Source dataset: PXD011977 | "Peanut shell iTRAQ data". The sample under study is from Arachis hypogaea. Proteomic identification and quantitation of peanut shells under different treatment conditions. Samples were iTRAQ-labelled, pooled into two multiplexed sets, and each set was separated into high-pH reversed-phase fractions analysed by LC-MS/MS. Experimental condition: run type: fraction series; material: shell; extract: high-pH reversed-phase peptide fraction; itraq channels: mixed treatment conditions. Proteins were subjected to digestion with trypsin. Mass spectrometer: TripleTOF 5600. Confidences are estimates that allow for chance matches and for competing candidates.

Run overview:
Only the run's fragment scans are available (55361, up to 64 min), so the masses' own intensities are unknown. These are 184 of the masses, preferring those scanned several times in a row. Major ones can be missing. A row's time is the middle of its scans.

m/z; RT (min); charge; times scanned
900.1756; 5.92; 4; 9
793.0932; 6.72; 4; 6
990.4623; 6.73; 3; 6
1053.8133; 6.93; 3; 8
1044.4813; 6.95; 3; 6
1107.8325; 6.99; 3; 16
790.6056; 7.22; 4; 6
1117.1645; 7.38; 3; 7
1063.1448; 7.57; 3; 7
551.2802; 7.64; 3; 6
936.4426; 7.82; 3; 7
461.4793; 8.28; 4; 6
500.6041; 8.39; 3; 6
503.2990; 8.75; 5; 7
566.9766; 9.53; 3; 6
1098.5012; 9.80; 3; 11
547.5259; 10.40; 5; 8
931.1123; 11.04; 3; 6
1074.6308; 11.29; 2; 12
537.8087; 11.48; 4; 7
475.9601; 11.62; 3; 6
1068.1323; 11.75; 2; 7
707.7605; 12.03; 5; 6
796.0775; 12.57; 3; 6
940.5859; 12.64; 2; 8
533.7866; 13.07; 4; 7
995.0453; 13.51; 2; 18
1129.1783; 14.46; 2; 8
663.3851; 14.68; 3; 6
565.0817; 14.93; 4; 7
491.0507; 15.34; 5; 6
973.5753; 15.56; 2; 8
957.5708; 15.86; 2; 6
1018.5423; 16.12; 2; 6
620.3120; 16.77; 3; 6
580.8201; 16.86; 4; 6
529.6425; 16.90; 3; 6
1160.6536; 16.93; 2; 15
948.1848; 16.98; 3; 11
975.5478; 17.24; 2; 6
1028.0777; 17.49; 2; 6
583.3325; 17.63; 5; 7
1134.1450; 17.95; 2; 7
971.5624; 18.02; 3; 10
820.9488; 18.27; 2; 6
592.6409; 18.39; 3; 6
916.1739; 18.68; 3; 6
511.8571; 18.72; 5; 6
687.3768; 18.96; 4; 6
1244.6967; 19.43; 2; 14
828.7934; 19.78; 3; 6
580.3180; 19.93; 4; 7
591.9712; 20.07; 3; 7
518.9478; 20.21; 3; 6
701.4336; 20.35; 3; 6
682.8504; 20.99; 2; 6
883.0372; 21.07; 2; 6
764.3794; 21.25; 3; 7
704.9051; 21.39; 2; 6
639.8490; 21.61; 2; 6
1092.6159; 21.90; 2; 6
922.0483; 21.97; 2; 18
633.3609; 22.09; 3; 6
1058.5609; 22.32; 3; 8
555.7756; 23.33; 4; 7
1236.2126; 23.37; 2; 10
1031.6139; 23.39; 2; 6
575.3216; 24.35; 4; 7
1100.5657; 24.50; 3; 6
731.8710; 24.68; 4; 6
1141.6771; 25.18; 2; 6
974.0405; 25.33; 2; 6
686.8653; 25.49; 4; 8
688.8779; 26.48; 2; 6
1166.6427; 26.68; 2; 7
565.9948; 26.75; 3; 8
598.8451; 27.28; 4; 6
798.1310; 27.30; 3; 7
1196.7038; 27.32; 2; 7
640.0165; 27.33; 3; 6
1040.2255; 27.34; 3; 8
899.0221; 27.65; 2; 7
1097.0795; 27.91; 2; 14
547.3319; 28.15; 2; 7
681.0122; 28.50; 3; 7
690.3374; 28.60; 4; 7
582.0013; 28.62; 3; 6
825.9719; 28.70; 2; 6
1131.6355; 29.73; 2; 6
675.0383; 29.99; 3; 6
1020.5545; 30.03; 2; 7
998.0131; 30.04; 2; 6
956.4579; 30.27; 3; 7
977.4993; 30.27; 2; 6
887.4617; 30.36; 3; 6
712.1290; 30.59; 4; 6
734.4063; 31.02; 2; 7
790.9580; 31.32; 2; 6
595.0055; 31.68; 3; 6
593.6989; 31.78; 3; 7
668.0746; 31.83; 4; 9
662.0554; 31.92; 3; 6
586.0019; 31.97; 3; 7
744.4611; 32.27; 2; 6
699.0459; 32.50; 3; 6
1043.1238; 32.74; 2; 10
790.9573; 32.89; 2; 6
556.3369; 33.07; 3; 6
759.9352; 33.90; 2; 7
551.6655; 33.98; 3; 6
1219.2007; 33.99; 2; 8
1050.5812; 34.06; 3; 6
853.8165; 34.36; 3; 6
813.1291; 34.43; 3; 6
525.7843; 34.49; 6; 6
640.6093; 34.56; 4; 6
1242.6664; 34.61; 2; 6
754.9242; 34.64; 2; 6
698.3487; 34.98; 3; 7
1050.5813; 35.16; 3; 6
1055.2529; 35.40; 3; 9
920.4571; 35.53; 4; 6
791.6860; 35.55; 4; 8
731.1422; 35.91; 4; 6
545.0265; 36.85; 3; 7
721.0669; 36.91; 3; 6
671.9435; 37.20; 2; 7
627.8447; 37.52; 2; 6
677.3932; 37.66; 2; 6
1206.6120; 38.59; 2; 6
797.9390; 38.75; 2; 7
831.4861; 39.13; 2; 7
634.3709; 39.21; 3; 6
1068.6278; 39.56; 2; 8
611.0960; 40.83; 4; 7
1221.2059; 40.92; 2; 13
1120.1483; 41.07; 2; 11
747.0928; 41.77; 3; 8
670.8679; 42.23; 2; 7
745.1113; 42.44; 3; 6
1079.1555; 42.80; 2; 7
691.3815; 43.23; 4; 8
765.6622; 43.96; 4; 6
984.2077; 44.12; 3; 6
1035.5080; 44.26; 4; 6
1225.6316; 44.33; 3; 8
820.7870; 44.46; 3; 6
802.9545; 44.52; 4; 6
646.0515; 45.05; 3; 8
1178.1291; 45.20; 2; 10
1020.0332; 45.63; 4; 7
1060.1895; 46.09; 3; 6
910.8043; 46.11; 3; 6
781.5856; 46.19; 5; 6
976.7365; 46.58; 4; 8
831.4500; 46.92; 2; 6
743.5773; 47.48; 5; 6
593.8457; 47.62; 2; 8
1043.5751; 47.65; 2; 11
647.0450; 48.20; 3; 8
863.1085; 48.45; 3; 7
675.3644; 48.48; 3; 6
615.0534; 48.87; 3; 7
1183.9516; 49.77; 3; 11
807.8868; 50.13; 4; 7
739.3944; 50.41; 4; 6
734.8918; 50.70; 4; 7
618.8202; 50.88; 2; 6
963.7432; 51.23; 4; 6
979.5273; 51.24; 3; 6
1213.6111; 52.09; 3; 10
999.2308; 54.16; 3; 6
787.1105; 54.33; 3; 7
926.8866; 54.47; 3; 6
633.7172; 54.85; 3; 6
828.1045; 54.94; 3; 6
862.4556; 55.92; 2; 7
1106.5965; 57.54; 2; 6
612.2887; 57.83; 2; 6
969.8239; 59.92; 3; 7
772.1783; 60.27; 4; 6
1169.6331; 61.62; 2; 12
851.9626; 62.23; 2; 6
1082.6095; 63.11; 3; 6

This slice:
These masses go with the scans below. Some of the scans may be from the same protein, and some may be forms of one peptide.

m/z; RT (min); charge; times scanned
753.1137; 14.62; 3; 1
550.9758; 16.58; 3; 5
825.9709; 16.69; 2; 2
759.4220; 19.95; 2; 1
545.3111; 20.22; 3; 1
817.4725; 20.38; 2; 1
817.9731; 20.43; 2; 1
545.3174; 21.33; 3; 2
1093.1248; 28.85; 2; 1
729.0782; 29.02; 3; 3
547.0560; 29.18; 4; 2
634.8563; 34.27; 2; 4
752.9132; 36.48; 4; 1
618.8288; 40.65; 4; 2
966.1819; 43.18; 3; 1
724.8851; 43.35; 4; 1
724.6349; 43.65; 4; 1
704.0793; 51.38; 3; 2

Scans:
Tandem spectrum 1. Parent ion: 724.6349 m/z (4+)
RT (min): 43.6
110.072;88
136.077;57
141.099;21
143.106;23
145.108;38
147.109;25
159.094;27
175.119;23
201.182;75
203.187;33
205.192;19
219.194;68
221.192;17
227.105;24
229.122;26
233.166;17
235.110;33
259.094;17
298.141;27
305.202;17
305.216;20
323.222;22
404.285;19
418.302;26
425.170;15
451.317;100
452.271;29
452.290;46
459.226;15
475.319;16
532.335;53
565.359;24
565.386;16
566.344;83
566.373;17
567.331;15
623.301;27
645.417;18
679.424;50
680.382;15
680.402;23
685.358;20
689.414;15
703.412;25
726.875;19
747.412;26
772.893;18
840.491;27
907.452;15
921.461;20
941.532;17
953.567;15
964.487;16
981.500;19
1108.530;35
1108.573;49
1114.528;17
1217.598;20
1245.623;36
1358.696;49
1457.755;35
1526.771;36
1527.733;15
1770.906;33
Ion assignments:
110.072: immonium H
159.094: immonium W
451.317: y1+
475.319: b2+
685.358: b9++
726.875: b10-H2O++
840.491: b5+
953.567: b6+
Possible peptides:
1. [iTRAQ8plex]-GLLDHLWDDTVAGPPPDNGLGK[iTRAQ8plex] - possible, 60%
Protein: Uncharacterized protein (DS421_19g652170, A0A6B9V819), if the peptide is right

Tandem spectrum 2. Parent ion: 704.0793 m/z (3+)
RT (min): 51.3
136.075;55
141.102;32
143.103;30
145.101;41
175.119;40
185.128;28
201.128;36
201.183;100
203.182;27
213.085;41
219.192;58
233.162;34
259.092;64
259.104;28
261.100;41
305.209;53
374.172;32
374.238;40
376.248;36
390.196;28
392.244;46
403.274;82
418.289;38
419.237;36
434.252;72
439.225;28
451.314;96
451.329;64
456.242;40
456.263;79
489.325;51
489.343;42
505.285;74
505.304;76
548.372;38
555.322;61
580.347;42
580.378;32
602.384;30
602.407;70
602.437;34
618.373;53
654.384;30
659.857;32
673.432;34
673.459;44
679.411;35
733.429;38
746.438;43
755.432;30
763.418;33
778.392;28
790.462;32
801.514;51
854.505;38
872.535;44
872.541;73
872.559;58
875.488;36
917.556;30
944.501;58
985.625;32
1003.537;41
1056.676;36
Ion assignments:
175.119: y1+
305.209: whole tag
376.248: b1+
419.237: y8-NH3++
439.225: y4-NH3+
456.263: y4+
489.325: b2+
555.322: y5+
602.407: b3+
654.384: y6+
673.459: b4+
755.432: y7+
801.514: b5+
854.505: y8+
872.559: b6+
985.625: b7+
1056.676: b8+
Possible peptides:
1. [iTRAQ8plex]-ALIAQALAAEVTVVPPSR - confident, 99%
Protein: WD40 repeat-containing protein SMU1 (Ahy_B02g061420, A0A445AL57)

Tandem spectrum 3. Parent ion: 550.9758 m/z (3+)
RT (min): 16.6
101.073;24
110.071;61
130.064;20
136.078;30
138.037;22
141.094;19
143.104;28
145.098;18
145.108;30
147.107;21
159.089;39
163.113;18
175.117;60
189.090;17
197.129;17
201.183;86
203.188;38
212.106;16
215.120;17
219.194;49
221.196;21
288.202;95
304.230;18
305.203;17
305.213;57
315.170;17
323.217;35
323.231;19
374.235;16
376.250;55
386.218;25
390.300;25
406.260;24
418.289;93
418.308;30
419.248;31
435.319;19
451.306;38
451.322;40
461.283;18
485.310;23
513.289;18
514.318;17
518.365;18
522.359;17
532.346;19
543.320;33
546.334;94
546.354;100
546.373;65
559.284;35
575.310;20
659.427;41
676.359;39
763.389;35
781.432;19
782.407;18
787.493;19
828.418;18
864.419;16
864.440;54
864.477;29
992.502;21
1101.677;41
Ion assignments:
175.117: y1+
288.202: y2+
305.213: whole tag
390.300: a1+
418.289: b1+
518.365: a2+
546.354: b2+
575.310: y5+
659.427: b3+
676.359: y6+
763.389: y7+
787.493: b4+
864.440: y8+
992.502: y9+
Possible peptides:
1. [iTRAQ8plex]-LQIQTSTATDLR - confident, 99%
Protein: Citrate synthase (Ahy_B08g090967, A0A444Y174)

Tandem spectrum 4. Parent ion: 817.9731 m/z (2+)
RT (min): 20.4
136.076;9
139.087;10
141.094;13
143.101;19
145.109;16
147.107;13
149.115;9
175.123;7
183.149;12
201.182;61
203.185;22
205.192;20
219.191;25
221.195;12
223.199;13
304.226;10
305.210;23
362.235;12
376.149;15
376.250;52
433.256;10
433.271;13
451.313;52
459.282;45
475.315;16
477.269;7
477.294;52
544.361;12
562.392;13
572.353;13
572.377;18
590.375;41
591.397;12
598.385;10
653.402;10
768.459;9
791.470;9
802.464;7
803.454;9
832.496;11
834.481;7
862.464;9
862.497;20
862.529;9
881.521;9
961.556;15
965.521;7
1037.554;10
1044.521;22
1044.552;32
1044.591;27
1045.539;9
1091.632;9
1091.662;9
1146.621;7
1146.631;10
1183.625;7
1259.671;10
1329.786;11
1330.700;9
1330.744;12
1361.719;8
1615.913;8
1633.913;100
Ion assignments:
136.076: immonium Y
305.210: whole tag
376.149: PDY internal
376.250: b1+
451.313: y1+
459.282: b2-H2O+
477.294: b2+
562.392: a3+
572.377: b3-H2O+
590.375: b3+
598.385: y2+
802.464: b5+
832.496: y4+
965.521: b6+
1044.552: y6+
1183.625: b8+
Possible peptides:
1. [iTRAQ8plex]-ATIPDYAFK[iTRAQ8plex] picked at isotope +1 - confident, 99%
Protein: Citrate synthase (Ahy_B08g090967, A0A444Y174)

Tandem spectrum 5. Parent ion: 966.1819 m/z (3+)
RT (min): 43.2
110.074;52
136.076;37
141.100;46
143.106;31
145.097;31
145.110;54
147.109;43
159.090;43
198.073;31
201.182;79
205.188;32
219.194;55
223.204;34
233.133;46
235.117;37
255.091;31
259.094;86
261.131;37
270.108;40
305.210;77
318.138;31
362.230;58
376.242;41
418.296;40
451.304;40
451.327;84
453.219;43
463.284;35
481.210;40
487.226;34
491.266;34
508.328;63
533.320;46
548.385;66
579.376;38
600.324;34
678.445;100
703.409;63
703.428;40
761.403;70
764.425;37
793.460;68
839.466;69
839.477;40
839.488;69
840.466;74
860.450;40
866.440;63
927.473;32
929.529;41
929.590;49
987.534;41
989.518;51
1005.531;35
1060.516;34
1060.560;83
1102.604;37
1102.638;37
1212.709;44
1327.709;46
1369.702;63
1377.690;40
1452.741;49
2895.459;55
Ion assignments:
110.074: immonium H
159.090: immonium W
305.210: whole tag
362.230: b1+
451.327: y1+
600.324: y9++
678.445: y4+
703.428: b4+
764.425: y13++
793.460: y5+
987.534: y7-H2O+
1102.604: y8+
1327.709: y11+
1369.702: b9+
1452.741: b10-H2O+
Possible peptides:
1. [iTRAQ8plex]-GLLDHLWDDTVAGPPPDN[Deamidated]GLGK[iTRAQ8plex] - likely, 75%
Protein: Uncharacterized protein (DS421_19g652170, A0A6B9V819), if the peptide is right

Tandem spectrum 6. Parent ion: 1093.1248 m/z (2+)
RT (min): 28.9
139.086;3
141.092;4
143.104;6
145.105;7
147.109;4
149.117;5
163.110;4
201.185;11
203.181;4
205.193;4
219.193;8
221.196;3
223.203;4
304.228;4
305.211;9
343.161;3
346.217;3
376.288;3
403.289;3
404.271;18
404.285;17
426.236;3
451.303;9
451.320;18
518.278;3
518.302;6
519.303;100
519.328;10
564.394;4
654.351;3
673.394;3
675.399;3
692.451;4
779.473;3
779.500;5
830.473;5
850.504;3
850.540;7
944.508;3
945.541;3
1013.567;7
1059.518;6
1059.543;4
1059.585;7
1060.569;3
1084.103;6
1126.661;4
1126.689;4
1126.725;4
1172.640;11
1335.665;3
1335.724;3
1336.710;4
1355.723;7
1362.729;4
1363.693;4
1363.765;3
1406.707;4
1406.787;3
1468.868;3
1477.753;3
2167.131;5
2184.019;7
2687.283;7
Ion assignments:
305.211: whole tag
343.161: LND internal
376.288: a1+
404.285: b1+
426.236: PTLN internal
451.320: y1+
519.303: b2+
564.394: y2+
692.451: y3+
779.500: y4+
850.540: y5+
1059.543: b7+
1084.103: parent-H2O++
1126.689: y7+
1172.640: b8+
1335.724: b9+
1355.723: y9+
Possible peptides:
1. [iTRAQ8plex]-VDPTLNDLYASQLK[iTRAQ8plex] - confident, 99%
Protein: Peroxidase (Ahy_B05g079661, A0A444ZAI4)

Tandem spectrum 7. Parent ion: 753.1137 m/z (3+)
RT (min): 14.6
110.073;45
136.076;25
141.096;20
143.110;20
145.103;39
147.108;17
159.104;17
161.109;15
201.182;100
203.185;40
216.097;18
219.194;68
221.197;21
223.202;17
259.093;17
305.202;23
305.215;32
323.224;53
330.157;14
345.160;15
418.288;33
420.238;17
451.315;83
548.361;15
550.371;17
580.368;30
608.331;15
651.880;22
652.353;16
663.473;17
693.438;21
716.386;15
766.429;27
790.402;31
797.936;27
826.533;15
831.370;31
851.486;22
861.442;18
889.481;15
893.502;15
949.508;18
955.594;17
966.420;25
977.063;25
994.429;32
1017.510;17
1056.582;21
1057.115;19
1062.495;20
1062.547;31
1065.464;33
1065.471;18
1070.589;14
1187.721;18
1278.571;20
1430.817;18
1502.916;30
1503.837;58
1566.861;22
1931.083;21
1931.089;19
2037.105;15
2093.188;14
Ion assignments: none
Possible peptides: no reliable match

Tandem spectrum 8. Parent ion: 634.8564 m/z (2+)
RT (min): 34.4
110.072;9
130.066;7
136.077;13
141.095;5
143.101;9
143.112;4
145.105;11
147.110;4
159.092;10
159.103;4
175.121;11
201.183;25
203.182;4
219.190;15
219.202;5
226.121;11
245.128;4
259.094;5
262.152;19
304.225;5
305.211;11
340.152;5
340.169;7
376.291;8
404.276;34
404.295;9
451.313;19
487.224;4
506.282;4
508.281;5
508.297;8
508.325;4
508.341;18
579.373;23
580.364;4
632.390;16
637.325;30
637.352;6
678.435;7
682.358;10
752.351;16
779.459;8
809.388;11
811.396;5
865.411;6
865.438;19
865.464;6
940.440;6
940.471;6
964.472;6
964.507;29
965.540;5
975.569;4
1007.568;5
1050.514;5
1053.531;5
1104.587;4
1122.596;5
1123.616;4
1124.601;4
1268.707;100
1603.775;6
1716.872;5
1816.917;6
Ion assignments:
175.121: y1+
245.128: y2-NH3+
262.152: y2+
305.211: whole tag
376.291: a1+
404.276: b1+
632.390: b3+
637.325: y5+
752.351: y6+
779.459: b4+
865.438: y7+
1007.568: b6+
1268.707: parent+
Possible peptides:
1. [iTRAQ8plex]-VLDFVESR - confident, 99%
Protein: Nop domain-containing protein (Ahy_B08g089716, A0A444XYP2)

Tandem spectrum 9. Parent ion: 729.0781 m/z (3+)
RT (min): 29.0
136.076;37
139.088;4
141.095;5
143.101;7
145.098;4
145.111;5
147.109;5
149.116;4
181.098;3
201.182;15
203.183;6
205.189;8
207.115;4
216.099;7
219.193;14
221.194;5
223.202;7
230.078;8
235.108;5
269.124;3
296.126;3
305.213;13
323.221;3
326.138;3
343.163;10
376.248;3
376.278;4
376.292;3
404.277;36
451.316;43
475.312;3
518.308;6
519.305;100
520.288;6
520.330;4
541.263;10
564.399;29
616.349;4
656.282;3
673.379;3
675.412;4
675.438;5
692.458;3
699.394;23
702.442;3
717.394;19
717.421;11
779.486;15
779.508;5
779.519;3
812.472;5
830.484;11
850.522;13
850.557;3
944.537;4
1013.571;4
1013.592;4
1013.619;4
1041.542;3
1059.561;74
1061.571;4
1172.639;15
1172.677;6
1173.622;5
The same neutral mass as scan 6, in a different charge state and at about the same time. The peaks in common include that scan's b2+, b7+, b8+, y1+, y2+, y3+, y4+ and y5+.
Ion assignments:
136.076: immonium Y
235.108: YA internal
305.213: whole tag
376.292: a1+
404.277: b1+
451.316: y1+
519.305: b2+
564.399: y2+
616.349: b3+
675.438: y3-NH3+
692.458: y3+
699.394: b4-H2O+
717.421: b4+
779.486: y4+
812.472: b5-H2O+
830.484: b5+
850.522: y5+
944.537: b6+
1013.592: y6+
1041.542: b7-H2O+
1059.561: b7+
1172.639: b8+
Possible peptides:
1. [iTRAQ8plex]-VDPTLNDLYASQLK[iTRAQ8plex] - confident, 99%
Protein: Peroxidase (Ahy_B05g079661, A0A444ZAI4)

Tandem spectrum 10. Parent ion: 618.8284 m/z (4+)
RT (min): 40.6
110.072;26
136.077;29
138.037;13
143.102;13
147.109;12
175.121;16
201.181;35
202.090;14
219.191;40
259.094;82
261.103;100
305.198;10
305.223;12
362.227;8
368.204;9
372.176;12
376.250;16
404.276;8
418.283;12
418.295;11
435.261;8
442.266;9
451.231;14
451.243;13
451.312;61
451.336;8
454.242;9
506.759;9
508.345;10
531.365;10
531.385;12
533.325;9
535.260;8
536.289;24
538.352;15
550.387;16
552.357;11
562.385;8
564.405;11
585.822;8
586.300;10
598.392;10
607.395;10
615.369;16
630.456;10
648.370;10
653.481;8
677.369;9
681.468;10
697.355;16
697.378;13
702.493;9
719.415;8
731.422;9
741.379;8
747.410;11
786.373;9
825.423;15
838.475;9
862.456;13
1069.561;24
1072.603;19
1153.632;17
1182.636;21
Ion assignments:
110.072: immonium H
175.121: y1+
506.759: b5++
648.370: b8++
697.355: y5+
719.415: a3+
747.410: b3+
825.423: y6+
1069.561: b6+
1182.636: b7+
Possible peptides:
1. [iTRAQ8plex]-WQQHQGLLPPGTQFDLFR - probable, 90%
Protein: WD40 repeat-containing protein SMU1 (Ahy_B02g061420, A0A445AL57)

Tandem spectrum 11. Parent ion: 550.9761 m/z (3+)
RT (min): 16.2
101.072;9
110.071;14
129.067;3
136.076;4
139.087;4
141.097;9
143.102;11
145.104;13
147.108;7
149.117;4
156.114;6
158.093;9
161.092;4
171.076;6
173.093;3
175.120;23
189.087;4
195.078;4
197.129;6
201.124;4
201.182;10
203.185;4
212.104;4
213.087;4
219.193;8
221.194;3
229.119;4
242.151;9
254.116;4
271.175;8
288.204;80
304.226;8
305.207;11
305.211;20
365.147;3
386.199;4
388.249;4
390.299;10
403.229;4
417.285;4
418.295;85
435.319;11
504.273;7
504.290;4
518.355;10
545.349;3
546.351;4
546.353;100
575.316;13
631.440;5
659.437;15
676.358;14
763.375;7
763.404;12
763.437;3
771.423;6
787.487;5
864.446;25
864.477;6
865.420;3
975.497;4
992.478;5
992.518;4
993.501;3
Same precursor as scan 3 and at about the same time. Shared peaks include scan 3's b4+, y1+, y2+, y5+, y6+, y7+, y8+ and y9+.
Ion assignments:
101.072: immonium Q
158.093: y1-NH3+
161.092: TS-CO internal
171.076: TS-H2O internal
173.093: TA internal
175.120: y1+
189.087: TS internal
201.124: DL-CO internal
229.119: DL internal
242.151: QI internal
271.175: y2-NH3+
288.204: y2+
305.211: whole tag
386.199: y3-NH3+
390.299: a1+
403.229: y3+
418.295: b1+
504.273: y4+
518.355: a2+
546.353: b2+
575.316: y5+
631.440: a3+
659.437: b3+
676.358: y6+
763.404: y7+
787.487: b4+
864.446: y8+
992.518: y9+
Possible peptides:
1. [iTRAQ8plex]-LQIQTSTATDLR - confident, 99%
Protein: Citrate synthase (Ahy_B08g090967, A0A444Y174)

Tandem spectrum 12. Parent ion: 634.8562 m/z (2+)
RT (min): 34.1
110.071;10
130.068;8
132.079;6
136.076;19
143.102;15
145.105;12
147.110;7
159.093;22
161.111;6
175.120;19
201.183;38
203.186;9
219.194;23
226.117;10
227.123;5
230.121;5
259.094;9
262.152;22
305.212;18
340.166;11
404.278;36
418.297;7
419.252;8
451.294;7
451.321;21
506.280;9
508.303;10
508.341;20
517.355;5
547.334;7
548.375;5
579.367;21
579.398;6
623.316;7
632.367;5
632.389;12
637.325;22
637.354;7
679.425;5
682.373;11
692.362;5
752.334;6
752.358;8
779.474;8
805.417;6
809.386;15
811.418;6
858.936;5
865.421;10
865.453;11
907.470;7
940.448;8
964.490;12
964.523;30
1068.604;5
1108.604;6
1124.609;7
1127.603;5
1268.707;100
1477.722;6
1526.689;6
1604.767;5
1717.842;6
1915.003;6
Same precursor as scan 8 and at about the same time. The peaks in common include scan 8's b1+, b3+, b4+, y1+, y2+, y5+, y6+ and y7+.
Ion assignments:
175.120: y1+
262.152: y2+
305.212: whole tag
404.278: b1+
517.355: b2+
632.389: b3+
637.325: y5+
752.358: y6+
779.474: b4+
865.453: y7+
Possible peptides:
1. [iTRAQ8plex]-VLDFVESR - confident, 98%
Protein: Nop domain-containing protein (Ahy_B08g089716, A0A444XYP2)

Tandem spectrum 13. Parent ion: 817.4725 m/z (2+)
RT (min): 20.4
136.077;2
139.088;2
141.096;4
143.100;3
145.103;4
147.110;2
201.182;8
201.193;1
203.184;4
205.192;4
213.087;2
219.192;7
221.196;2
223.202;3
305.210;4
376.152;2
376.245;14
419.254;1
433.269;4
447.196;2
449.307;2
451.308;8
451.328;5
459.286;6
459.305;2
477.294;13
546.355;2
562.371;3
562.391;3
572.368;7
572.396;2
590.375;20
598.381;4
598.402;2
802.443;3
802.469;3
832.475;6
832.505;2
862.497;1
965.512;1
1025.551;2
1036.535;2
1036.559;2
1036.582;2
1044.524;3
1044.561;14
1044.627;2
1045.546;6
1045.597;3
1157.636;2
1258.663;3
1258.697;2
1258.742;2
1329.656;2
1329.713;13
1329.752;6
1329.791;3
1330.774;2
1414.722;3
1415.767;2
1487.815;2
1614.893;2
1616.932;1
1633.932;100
Ion assignments:
136.077: immonium Y
305.210: whole tag
376.245: b1+
449.307: a2+
451.308: y1+
459.286: b2-H2O+
477.294: b2+
562.391: a3+
572.368: b3-H2O+
590.375: b3+
598.381: y2+
802.469: b5+
832.475: y4+
965.512: b6+
1036.559: b7+
1044.561: y6+
1157.636: y7+
1258.697: y8+
1633.932: parent+
Possible peptides:
1. [iTRAQ8plex]-ATIPDYAFK[iTRAQ8plex] - confident, 99%
Protein: Citrate synthase (Ahy_B08g090967, A0A444Y174)

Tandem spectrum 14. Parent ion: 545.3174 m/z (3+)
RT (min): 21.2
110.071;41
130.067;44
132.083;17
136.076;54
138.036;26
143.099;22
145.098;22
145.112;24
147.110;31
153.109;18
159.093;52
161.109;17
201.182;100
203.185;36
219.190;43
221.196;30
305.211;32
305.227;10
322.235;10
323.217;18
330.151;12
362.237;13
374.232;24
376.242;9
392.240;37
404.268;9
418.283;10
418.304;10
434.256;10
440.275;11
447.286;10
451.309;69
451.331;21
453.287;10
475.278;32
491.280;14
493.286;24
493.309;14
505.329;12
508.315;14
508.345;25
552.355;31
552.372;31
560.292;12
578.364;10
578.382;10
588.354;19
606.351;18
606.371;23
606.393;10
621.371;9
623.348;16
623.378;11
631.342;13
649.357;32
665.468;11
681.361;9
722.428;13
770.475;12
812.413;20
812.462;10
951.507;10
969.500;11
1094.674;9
Ion assignments:
305.211: whole tag
392.240: b1+
451.309: y1+
475.278: b2-H2O+
493.286: b2+
552.372: y2+
578.382: a3+
588.354: b3-H2O+
606.371: b3+
951.507: b6-H2O+
969.500: b6+
Possible peptides:
1. [iTRAQ8plex]-STLFN[Deamidated]TLTK[iTRAQ8plex] - probable, 95%
Protein: Obg-like ATPase 1 (Ahy_B04g069871, A0A444ZDX5)

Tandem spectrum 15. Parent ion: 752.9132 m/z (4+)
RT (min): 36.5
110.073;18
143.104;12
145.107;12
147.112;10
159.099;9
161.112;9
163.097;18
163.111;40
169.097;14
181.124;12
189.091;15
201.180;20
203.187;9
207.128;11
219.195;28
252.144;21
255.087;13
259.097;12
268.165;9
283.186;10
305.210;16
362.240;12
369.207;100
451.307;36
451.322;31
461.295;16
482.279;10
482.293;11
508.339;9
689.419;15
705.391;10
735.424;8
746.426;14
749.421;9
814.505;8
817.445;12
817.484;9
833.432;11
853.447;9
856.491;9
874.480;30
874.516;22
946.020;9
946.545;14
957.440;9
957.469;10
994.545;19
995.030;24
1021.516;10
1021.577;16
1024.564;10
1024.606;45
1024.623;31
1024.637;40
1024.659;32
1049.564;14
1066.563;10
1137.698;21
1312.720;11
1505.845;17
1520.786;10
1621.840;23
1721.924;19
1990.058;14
Ion assignments:
110.073: immonium H
268.165: PAV internal
362.240: b1+
461.295: b2+
689.419: b4+
746.426: b5+
817.484: b6+
856.491: b7-H2O+
874.480: b7+
946.020: y17++
994.545: y18++
1021.577: b8+
1049.564: y9-NH3+
1066.563: y9+
1312.720: y11+
1520.786: y13+
1621.840: y14+
Possible peptides:
1. [iTRAQ8plex]-GVLDGAGFPAVVTAHFVPVEGQQRPR - probable, 90%
Protein: Trafficking protein particle complex subunit (Ahy_A04g021434, A0A445DKB0)

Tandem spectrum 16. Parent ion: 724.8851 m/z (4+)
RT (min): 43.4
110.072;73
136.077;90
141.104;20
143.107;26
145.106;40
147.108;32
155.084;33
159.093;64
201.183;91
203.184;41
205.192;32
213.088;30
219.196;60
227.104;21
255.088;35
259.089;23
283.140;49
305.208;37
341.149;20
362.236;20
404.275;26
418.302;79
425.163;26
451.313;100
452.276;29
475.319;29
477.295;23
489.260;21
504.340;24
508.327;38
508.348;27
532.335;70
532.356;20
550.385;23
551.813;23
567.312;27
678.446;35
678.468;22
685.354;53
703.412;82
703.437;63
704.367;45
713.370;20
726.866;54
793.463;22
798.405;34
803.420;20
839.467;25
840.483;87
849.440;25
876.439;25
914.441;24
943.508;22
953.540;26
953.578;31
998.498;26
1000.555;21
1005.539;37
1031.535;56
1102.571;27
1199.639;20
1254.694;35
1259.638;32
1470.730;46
Ion assignments:
110.072: immonium H
159.093: immonium W
362.236: b1+
451.313: y1+
475.319: b2+
477.295: b6++
508.348: y2+
551.813: y8++
678.446: y4+
685.354: b9++
703.437: b4+
726.866: b10-H2O++
793.463: y5+
840.483: b5+
849.440: b13++
953.578: b6+
1005.539: y7+
1199.639: y9+
1254.694: b8+
1259.638: y21-NH3++
1470.730: b10+
Possible peptides:
1. [iTRAQ8plex]-GLLDHLWDDTVAGPPPDN[Deamidated]GLGK[iTRAQ8plex] - confident, 98%
Protein: Uncharacterized protein (DS421_19g652170, A0A6B9V819)

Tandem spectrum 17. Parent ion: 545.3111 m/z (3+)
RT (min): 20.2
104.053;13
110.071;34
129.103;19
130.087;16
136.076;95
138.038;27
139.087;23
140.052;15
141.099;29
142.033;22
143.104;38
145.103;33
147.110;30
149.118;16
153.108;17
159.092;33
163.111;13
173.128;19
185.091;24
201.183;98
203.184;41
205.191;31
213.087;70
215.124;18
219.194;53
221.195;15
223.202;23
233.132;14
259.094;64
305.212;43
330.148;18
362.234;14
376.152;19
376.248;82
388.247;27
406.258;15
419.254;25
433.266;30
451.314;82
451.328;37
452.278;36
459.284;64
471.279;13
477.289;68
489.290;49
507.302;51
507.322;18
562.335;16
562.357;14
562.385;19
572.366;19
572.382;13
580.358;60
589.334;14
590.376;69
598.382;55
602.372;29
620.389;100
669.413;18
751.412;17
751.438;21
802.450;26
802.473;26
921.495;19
The same neutral mass as scan 13, at another charge and at about the same time. Shared peaks include that scan's b1+, b2+, b3+, b5+, y1+ and y2+.
Ion assignments:
136.076: immonium Y
305.212: whole tag
376.248: b1+
451.314: y1+
459.284: b2-H2O+
477.289: b2+
562.385: a3+
572.366: b3-H2O+
590.376: b3+
598.382: y2+
669.413: y3+
802.450: b5+
Possible peptides:
1. [iTRAQ8plex]-ATIPDYAFK[iTRAQ8plex] - confident, 99%
Protein: Citrate synthase (Ahy_B08g090967, A0A444Y174)

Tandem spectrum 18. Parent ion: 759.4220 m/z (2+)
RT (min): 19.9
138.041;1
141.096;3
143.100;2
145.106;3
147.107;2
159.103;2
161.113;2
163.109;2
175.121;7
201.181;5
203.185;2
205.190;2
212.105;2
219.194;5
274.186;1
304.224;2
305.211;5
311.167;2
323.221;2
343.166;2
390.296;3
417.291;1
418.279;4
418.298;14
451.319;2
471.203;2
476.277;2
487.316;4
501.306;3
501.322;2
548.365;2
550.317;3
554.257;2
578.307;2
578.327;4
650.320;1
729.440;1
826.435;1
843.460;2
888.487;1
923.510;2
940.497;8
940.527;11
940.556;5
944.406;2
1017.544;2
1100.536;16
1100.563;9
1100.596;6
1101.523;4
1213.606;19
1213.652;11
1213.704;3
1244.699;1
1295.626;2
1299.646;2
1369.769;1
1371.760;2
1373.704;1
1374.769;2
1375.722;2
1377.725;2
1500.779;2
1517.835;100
Ion assignments:
175.121: y1+
274.186: y2+
390.296: a1+
418.298: b1+
501.322: y4+
578.327: b2+
729.440: y6+
826.435: y7-NH3+
843.460: y7+
888.487: b5+
923.510: y8-NH3+
940.527: y8+
1017.544: b6+
1100.563: y9+
Possible peptides:
1. [iTRAQ8plex]-IC[Carbamidomethyl]PNVENIVR - confident, 99%
Protein: Peroxidase (Ahy_B05g079661, A0A444ZAI4)

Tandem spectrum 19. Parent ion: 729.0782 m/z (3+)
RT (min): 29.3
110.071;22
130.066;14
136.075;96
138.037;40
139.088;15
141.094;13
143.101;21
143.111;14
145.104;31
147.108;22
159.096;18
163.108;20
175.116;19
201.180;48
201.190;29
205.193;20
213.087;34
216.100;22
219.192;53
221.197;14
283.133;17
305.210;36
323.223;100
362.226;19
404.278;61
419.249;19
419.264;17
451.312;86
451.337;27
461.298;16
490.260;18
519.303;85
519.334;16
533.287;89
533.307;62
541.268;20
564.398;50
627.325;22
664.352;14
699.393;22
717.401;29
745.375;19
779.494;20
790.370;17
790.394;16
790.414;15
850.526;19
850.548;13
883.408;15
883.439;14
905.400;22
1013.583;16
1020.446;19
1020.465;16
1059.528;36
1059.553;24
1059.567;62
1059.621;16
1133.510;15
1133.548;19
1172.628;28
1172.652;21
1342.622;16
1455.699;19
The same precursor as scan 9 and at about the same time. Shared peaks include that scan's b2+, b7+, b8+, y1+, y2+, y4+, y5+ and y6+.
Ion assignments:
136.075: immonium Y
305.210: whole tag
404.278: b1+
451.312: y1+
519.303: b2+
564.398: y2+
699.393: b4-H2O+
717.401: b4+
779.494: y4+
850.526: y5+
1013.583: y6+
1059.567: b7+
1172.652: b8+
Possible peptides:
1. [iTRAQ8plex]-VDPTLNDLYASQLK[iTRAQ8plex] - confident, 99%
Protein: Peroxidase (Ahy_B05g079661, A0A444ZAI4)

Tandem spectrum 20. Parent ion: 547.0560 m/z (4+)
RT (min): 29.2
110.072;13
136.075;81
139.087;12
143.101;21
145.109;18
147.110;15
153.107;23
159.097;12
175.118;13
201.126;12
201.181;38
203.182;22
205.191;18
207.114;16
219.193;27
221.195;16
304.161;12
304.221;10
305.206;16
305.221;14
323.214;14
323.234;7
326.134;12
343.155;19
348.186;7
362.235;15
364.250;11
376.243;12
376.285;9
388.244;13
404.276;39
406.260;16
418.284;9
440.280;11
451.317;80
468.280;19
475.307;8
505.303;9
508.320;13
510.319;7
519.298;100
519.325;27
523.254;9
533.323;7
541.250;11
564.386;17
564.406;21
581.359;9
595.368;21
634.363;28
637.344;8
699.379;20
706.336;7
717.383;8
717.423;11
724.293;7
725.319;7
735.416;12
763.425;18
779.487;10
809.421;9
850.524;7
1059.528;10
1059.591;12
Same neutral mass as scan 9, in a different charge state and at about the same time. Recurring here: scan 9's b1+, b2+, y1+, y2+, y4+ and y5+.
Ion assignments:
136.075: immonium Y
376.285: a1+
404.276: b1+
451.317: y1+
519.298: b2+
564.406: y2+
779.487: y4+
850.524: y5+
Possible peptides:
1. [iTRAQ8plex]-VDPTLNDLYASQLK[iTRAQ8plex] - probable, 90%
Protein: Peroxidase (Ahy_B05g079661, A0A444ZAI4)

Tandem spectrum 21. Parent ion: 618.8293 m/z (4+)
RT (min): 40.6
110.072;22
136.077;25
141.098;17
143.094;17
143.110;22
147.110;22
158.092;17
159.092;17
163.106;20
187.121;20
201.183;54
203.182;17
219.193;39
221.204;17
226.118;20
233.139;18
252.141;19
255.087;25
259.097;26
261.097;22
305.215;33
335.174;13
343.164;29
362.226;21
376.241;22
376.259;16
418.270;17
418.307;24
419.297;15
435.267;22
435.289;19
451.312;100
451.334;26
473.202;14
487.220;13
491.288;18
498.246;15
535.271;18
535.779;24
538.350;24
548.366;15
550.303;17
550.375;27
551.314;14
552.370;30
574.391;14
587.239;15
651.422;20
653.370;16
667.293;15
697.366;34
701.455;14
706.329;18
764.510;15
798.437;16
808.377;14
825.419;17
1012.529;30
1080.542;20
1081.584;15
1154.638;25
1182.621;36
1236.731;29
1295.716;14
The same precursor as scan 10 and at about the same time. Recurring here: that scan's b7+, y5+ and y6+.
Ion assignments:
110.072: immonium H
158.092: y1-NH3+
159.092: immonium W
435.267: y3+
491.288: b1+
498.246: b5-NH3++
535.271: b6++
550.303: y4+
697.366: y5+
825.419: y6+
1012.529: b5+
1080.542: y9+
1182.621: b7+
1295.716: b8+
Possible peptides:
1. [iTRAQ8plex]-WQQHQGLLPPGTQFDLFR - confident, 99%
Protein: WD40 repeat-containing protein SMU1 (Ahy_B02g061420, A0A445AL57)

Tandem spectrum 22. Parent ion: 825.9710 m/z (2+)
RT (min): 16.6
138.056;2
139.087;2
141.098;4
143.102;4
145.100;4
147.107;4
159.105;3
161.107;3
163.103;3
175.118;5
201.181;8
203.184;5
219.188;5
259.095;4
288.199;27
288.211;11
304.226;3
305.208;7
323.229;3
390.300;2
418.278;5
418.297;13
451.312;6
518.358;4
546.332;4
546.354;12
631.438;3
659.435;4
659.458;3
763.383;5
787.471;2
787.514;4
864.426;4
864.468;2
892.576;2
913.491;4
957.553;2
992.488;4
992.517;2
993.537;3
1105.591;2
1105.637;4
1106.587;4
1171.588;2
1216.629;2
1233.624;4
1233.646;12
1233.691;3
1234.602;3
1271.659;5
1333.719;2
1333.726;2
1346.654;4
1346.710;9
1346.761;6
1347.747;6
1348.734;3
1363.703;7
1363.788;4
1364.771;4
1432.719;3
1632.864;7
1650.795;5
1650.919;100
The same neutral mass as scan 11, in a different charge state and at about the same time. Recurring here: scan 11's b1+, b2+, b3+, y1+, y2+ and y8+.
Ion assignments:
175.118: y1+
288.199: y2+
305.208: whole tag
390.300: a1+
418.297: b1+
518.358: a2+
546.354: b2+
631.438: a3+
659.435: b3+
763.383: y7+
864.426: y8+
957.553: b6-H2O+
992.488: y9+
1105.591: y10+
1216.629: y11-NH3+
1233.646: y11+
1346.710: b10-NH3+
1363.703: b10+
1650.919: parent+
Possible peptides:
1. [iTRAQ8plex]-LQIQTSTATDLR - confident, 99%
Protein: Citrate synthase (Ahy_B08g090967, A0A444Y174)

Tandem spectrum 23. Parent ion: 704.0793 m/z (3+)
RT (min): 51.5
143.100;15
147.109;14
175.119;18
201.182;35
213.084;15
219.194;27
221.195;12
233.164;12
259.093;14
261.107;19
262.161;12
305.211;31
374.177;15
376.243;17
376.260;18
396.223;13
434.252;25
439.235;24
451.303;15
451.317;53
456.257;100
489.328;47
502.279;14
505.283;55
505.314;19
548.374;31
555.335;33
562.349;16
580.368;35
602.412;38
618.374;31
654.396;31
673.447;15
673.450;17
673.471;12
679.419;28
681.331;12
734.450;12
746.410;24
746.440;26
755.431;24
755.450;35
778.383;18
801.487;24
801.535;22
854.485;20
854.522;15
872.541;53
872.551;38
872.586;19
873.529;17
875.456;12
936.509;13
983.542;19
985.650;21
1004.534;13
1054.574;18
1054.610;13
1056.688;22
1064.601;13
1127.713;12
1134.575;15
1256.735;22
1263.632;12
The same precursor as scan 2 and at about the same time. Recurring here: scan 2's b4+, b6+, b8+, y1+, y4+, y5+, y6+ and y8+.
Ion assignments:
175.119: y1+
305.211: whole tag
376.243: b1+
439.235: y4-NH3+
456.257: y4+
489.328: b2+
555.335: y5+
602.412: b3+
654.396: y6+
673.450: b4+
746.410: y15-NH3++
755.450: y7+
854.522: y8+
872.551: b6+
983.542: y9+
985.650: b7+
1054.574: y10+
1056.688: b8+
1127.713: b9+
1256.735: b10+
Possible peptides:
1. [iTRAQ8plex]-ALIAQALAAEVTVVPPSR - confident, 99%
Protein: WD40 repeat-containing protein SMU1 (Ahy_B02g061420, A0A445AL57)

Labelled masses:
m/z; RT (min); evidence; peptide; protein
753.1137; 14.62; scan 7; not assigned; -
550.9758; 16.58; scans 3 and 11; [iTRAQ8plex]-LQIQTSTATDLR; Citrate synthase (A0A444Y174)
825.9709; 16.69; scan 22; [iTRAQ8plex]-LQIQTSTATDLR; Citrate synthase (A0A444Y174)
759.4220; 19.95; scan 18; [iTRAQ8plex]-IC[Carbamidomethyl]PNVENIVR; Peroxidase (A0A444ZAI4)
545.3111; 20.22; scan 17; [iTRAQ8plex]-ATIPDYAFK[iTRAQ8plex]; Citrate synthase (A0A444Y174)
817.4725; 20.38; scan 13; [iTRAQ8plex]-ATIPDYAFK[iTRAQ8plex]; Citrate synthase (A0A444Y174)
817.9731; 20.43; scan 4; [iTRAQ8plex]-ATIPDYAFK[iTRAQ8plex] picked at isotope +1; Citrate synthase (A0A444Y174)
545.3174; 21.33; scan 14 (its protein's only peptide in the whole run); [iTRAQ8plex]-STLFN[Deamidated]TLTK[iTRAQ8plex]; Obg-like ATPase 1 (A0A444ZDX5) (rests on one peptide)
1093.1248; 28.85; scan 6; [iTRAQ8plex]-VDPTLNDLYASQLK[iTRAQ8plex]; Peroxidase (A0A444ZAI4)
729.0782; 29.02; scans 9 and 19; [iTRAQ8plex]-VDPTLNDLYASQLK[iTRAQ8plex]; Peroxidase (A0A444ZAI4)
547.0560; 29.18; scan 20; [iTRAQ8plex]-VDPTLNDLYASQLK[iTRAQ8plex]; Peroxidase (A0A444ZAI4)
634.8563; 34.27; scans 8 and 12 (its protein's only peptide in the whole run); [iTRAQ8plex]-VLDFVESR; Nop domain-containing protein (A0A444XYP2) (rests on one peptide)
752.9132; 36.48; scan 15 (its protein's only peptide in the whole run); [iTRAQ8plex]-GVLDGAGFPAVVTAHFVPVEGQQRPR; Trafficking protein particle complex subunit (A0A445DKB0) (rests on one peptide)
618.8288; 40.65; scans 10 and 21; [iTRAQ8plex]-WQQHQGLLPPGTQFDLFR; WD40 repeat-containing protein SMU1 (A0A445AL57)
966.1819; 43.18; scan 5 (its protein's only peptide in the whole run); [iTRAQ8plex]-GLLDHLWDDTVAGPPPDN[Deamidated]GLGK[iTRAQ8plex] (uncertain); Uncharacterized protein (A0A6B9V819), if the peptide is right (rests on one peptide)
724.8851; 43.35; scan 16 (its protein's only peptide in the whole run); [iTRAQ8plex]-GLLDHLWDDTVAGPPPDN[Deamidated]GLGK[iTRAQ8plex]; Uncharacterized protein (A0A6B9V819) (rests on one peptide)
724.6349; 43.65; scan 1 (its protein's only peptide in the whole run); [iTRAQ8plex]-GLLDHLWDDTVAGPPPDNGLGK[iTRAQ8plex] (uncertain); Uncharacterized protein (A0A6B9V819), if the peptide is right (rests on one peptide)
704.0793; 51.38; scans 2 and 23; [iTRAQ8plex]-ALIAQALAAEVTVVPPSR; WD40 repeat-containing protein SMU1 (A0A445AL57)

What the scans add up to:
- Scans 2, 10, 21 and 23: 2 peptides of WD40 repeat-containing protein SMU1 (Ahy_B02g061420, A0A445AL57). These scans cover residues 143-160 and 171-188 of its 499 residues.
- Scans 3, 4, 11, 13, 17 and 22: 2 peptides of Citrate synthase (Ahy_B08g090967, A0A444Y174). These scans cover residues 30-41 and 152-160 of its 470 residues.
- Scans 6, 9, 18, 19 and 20: 2 peptides of Peroxidase (Ahy_B05g079661, A0A444ZAI4). These scans cover residues 33-42 and 218-231 of its 326 residues.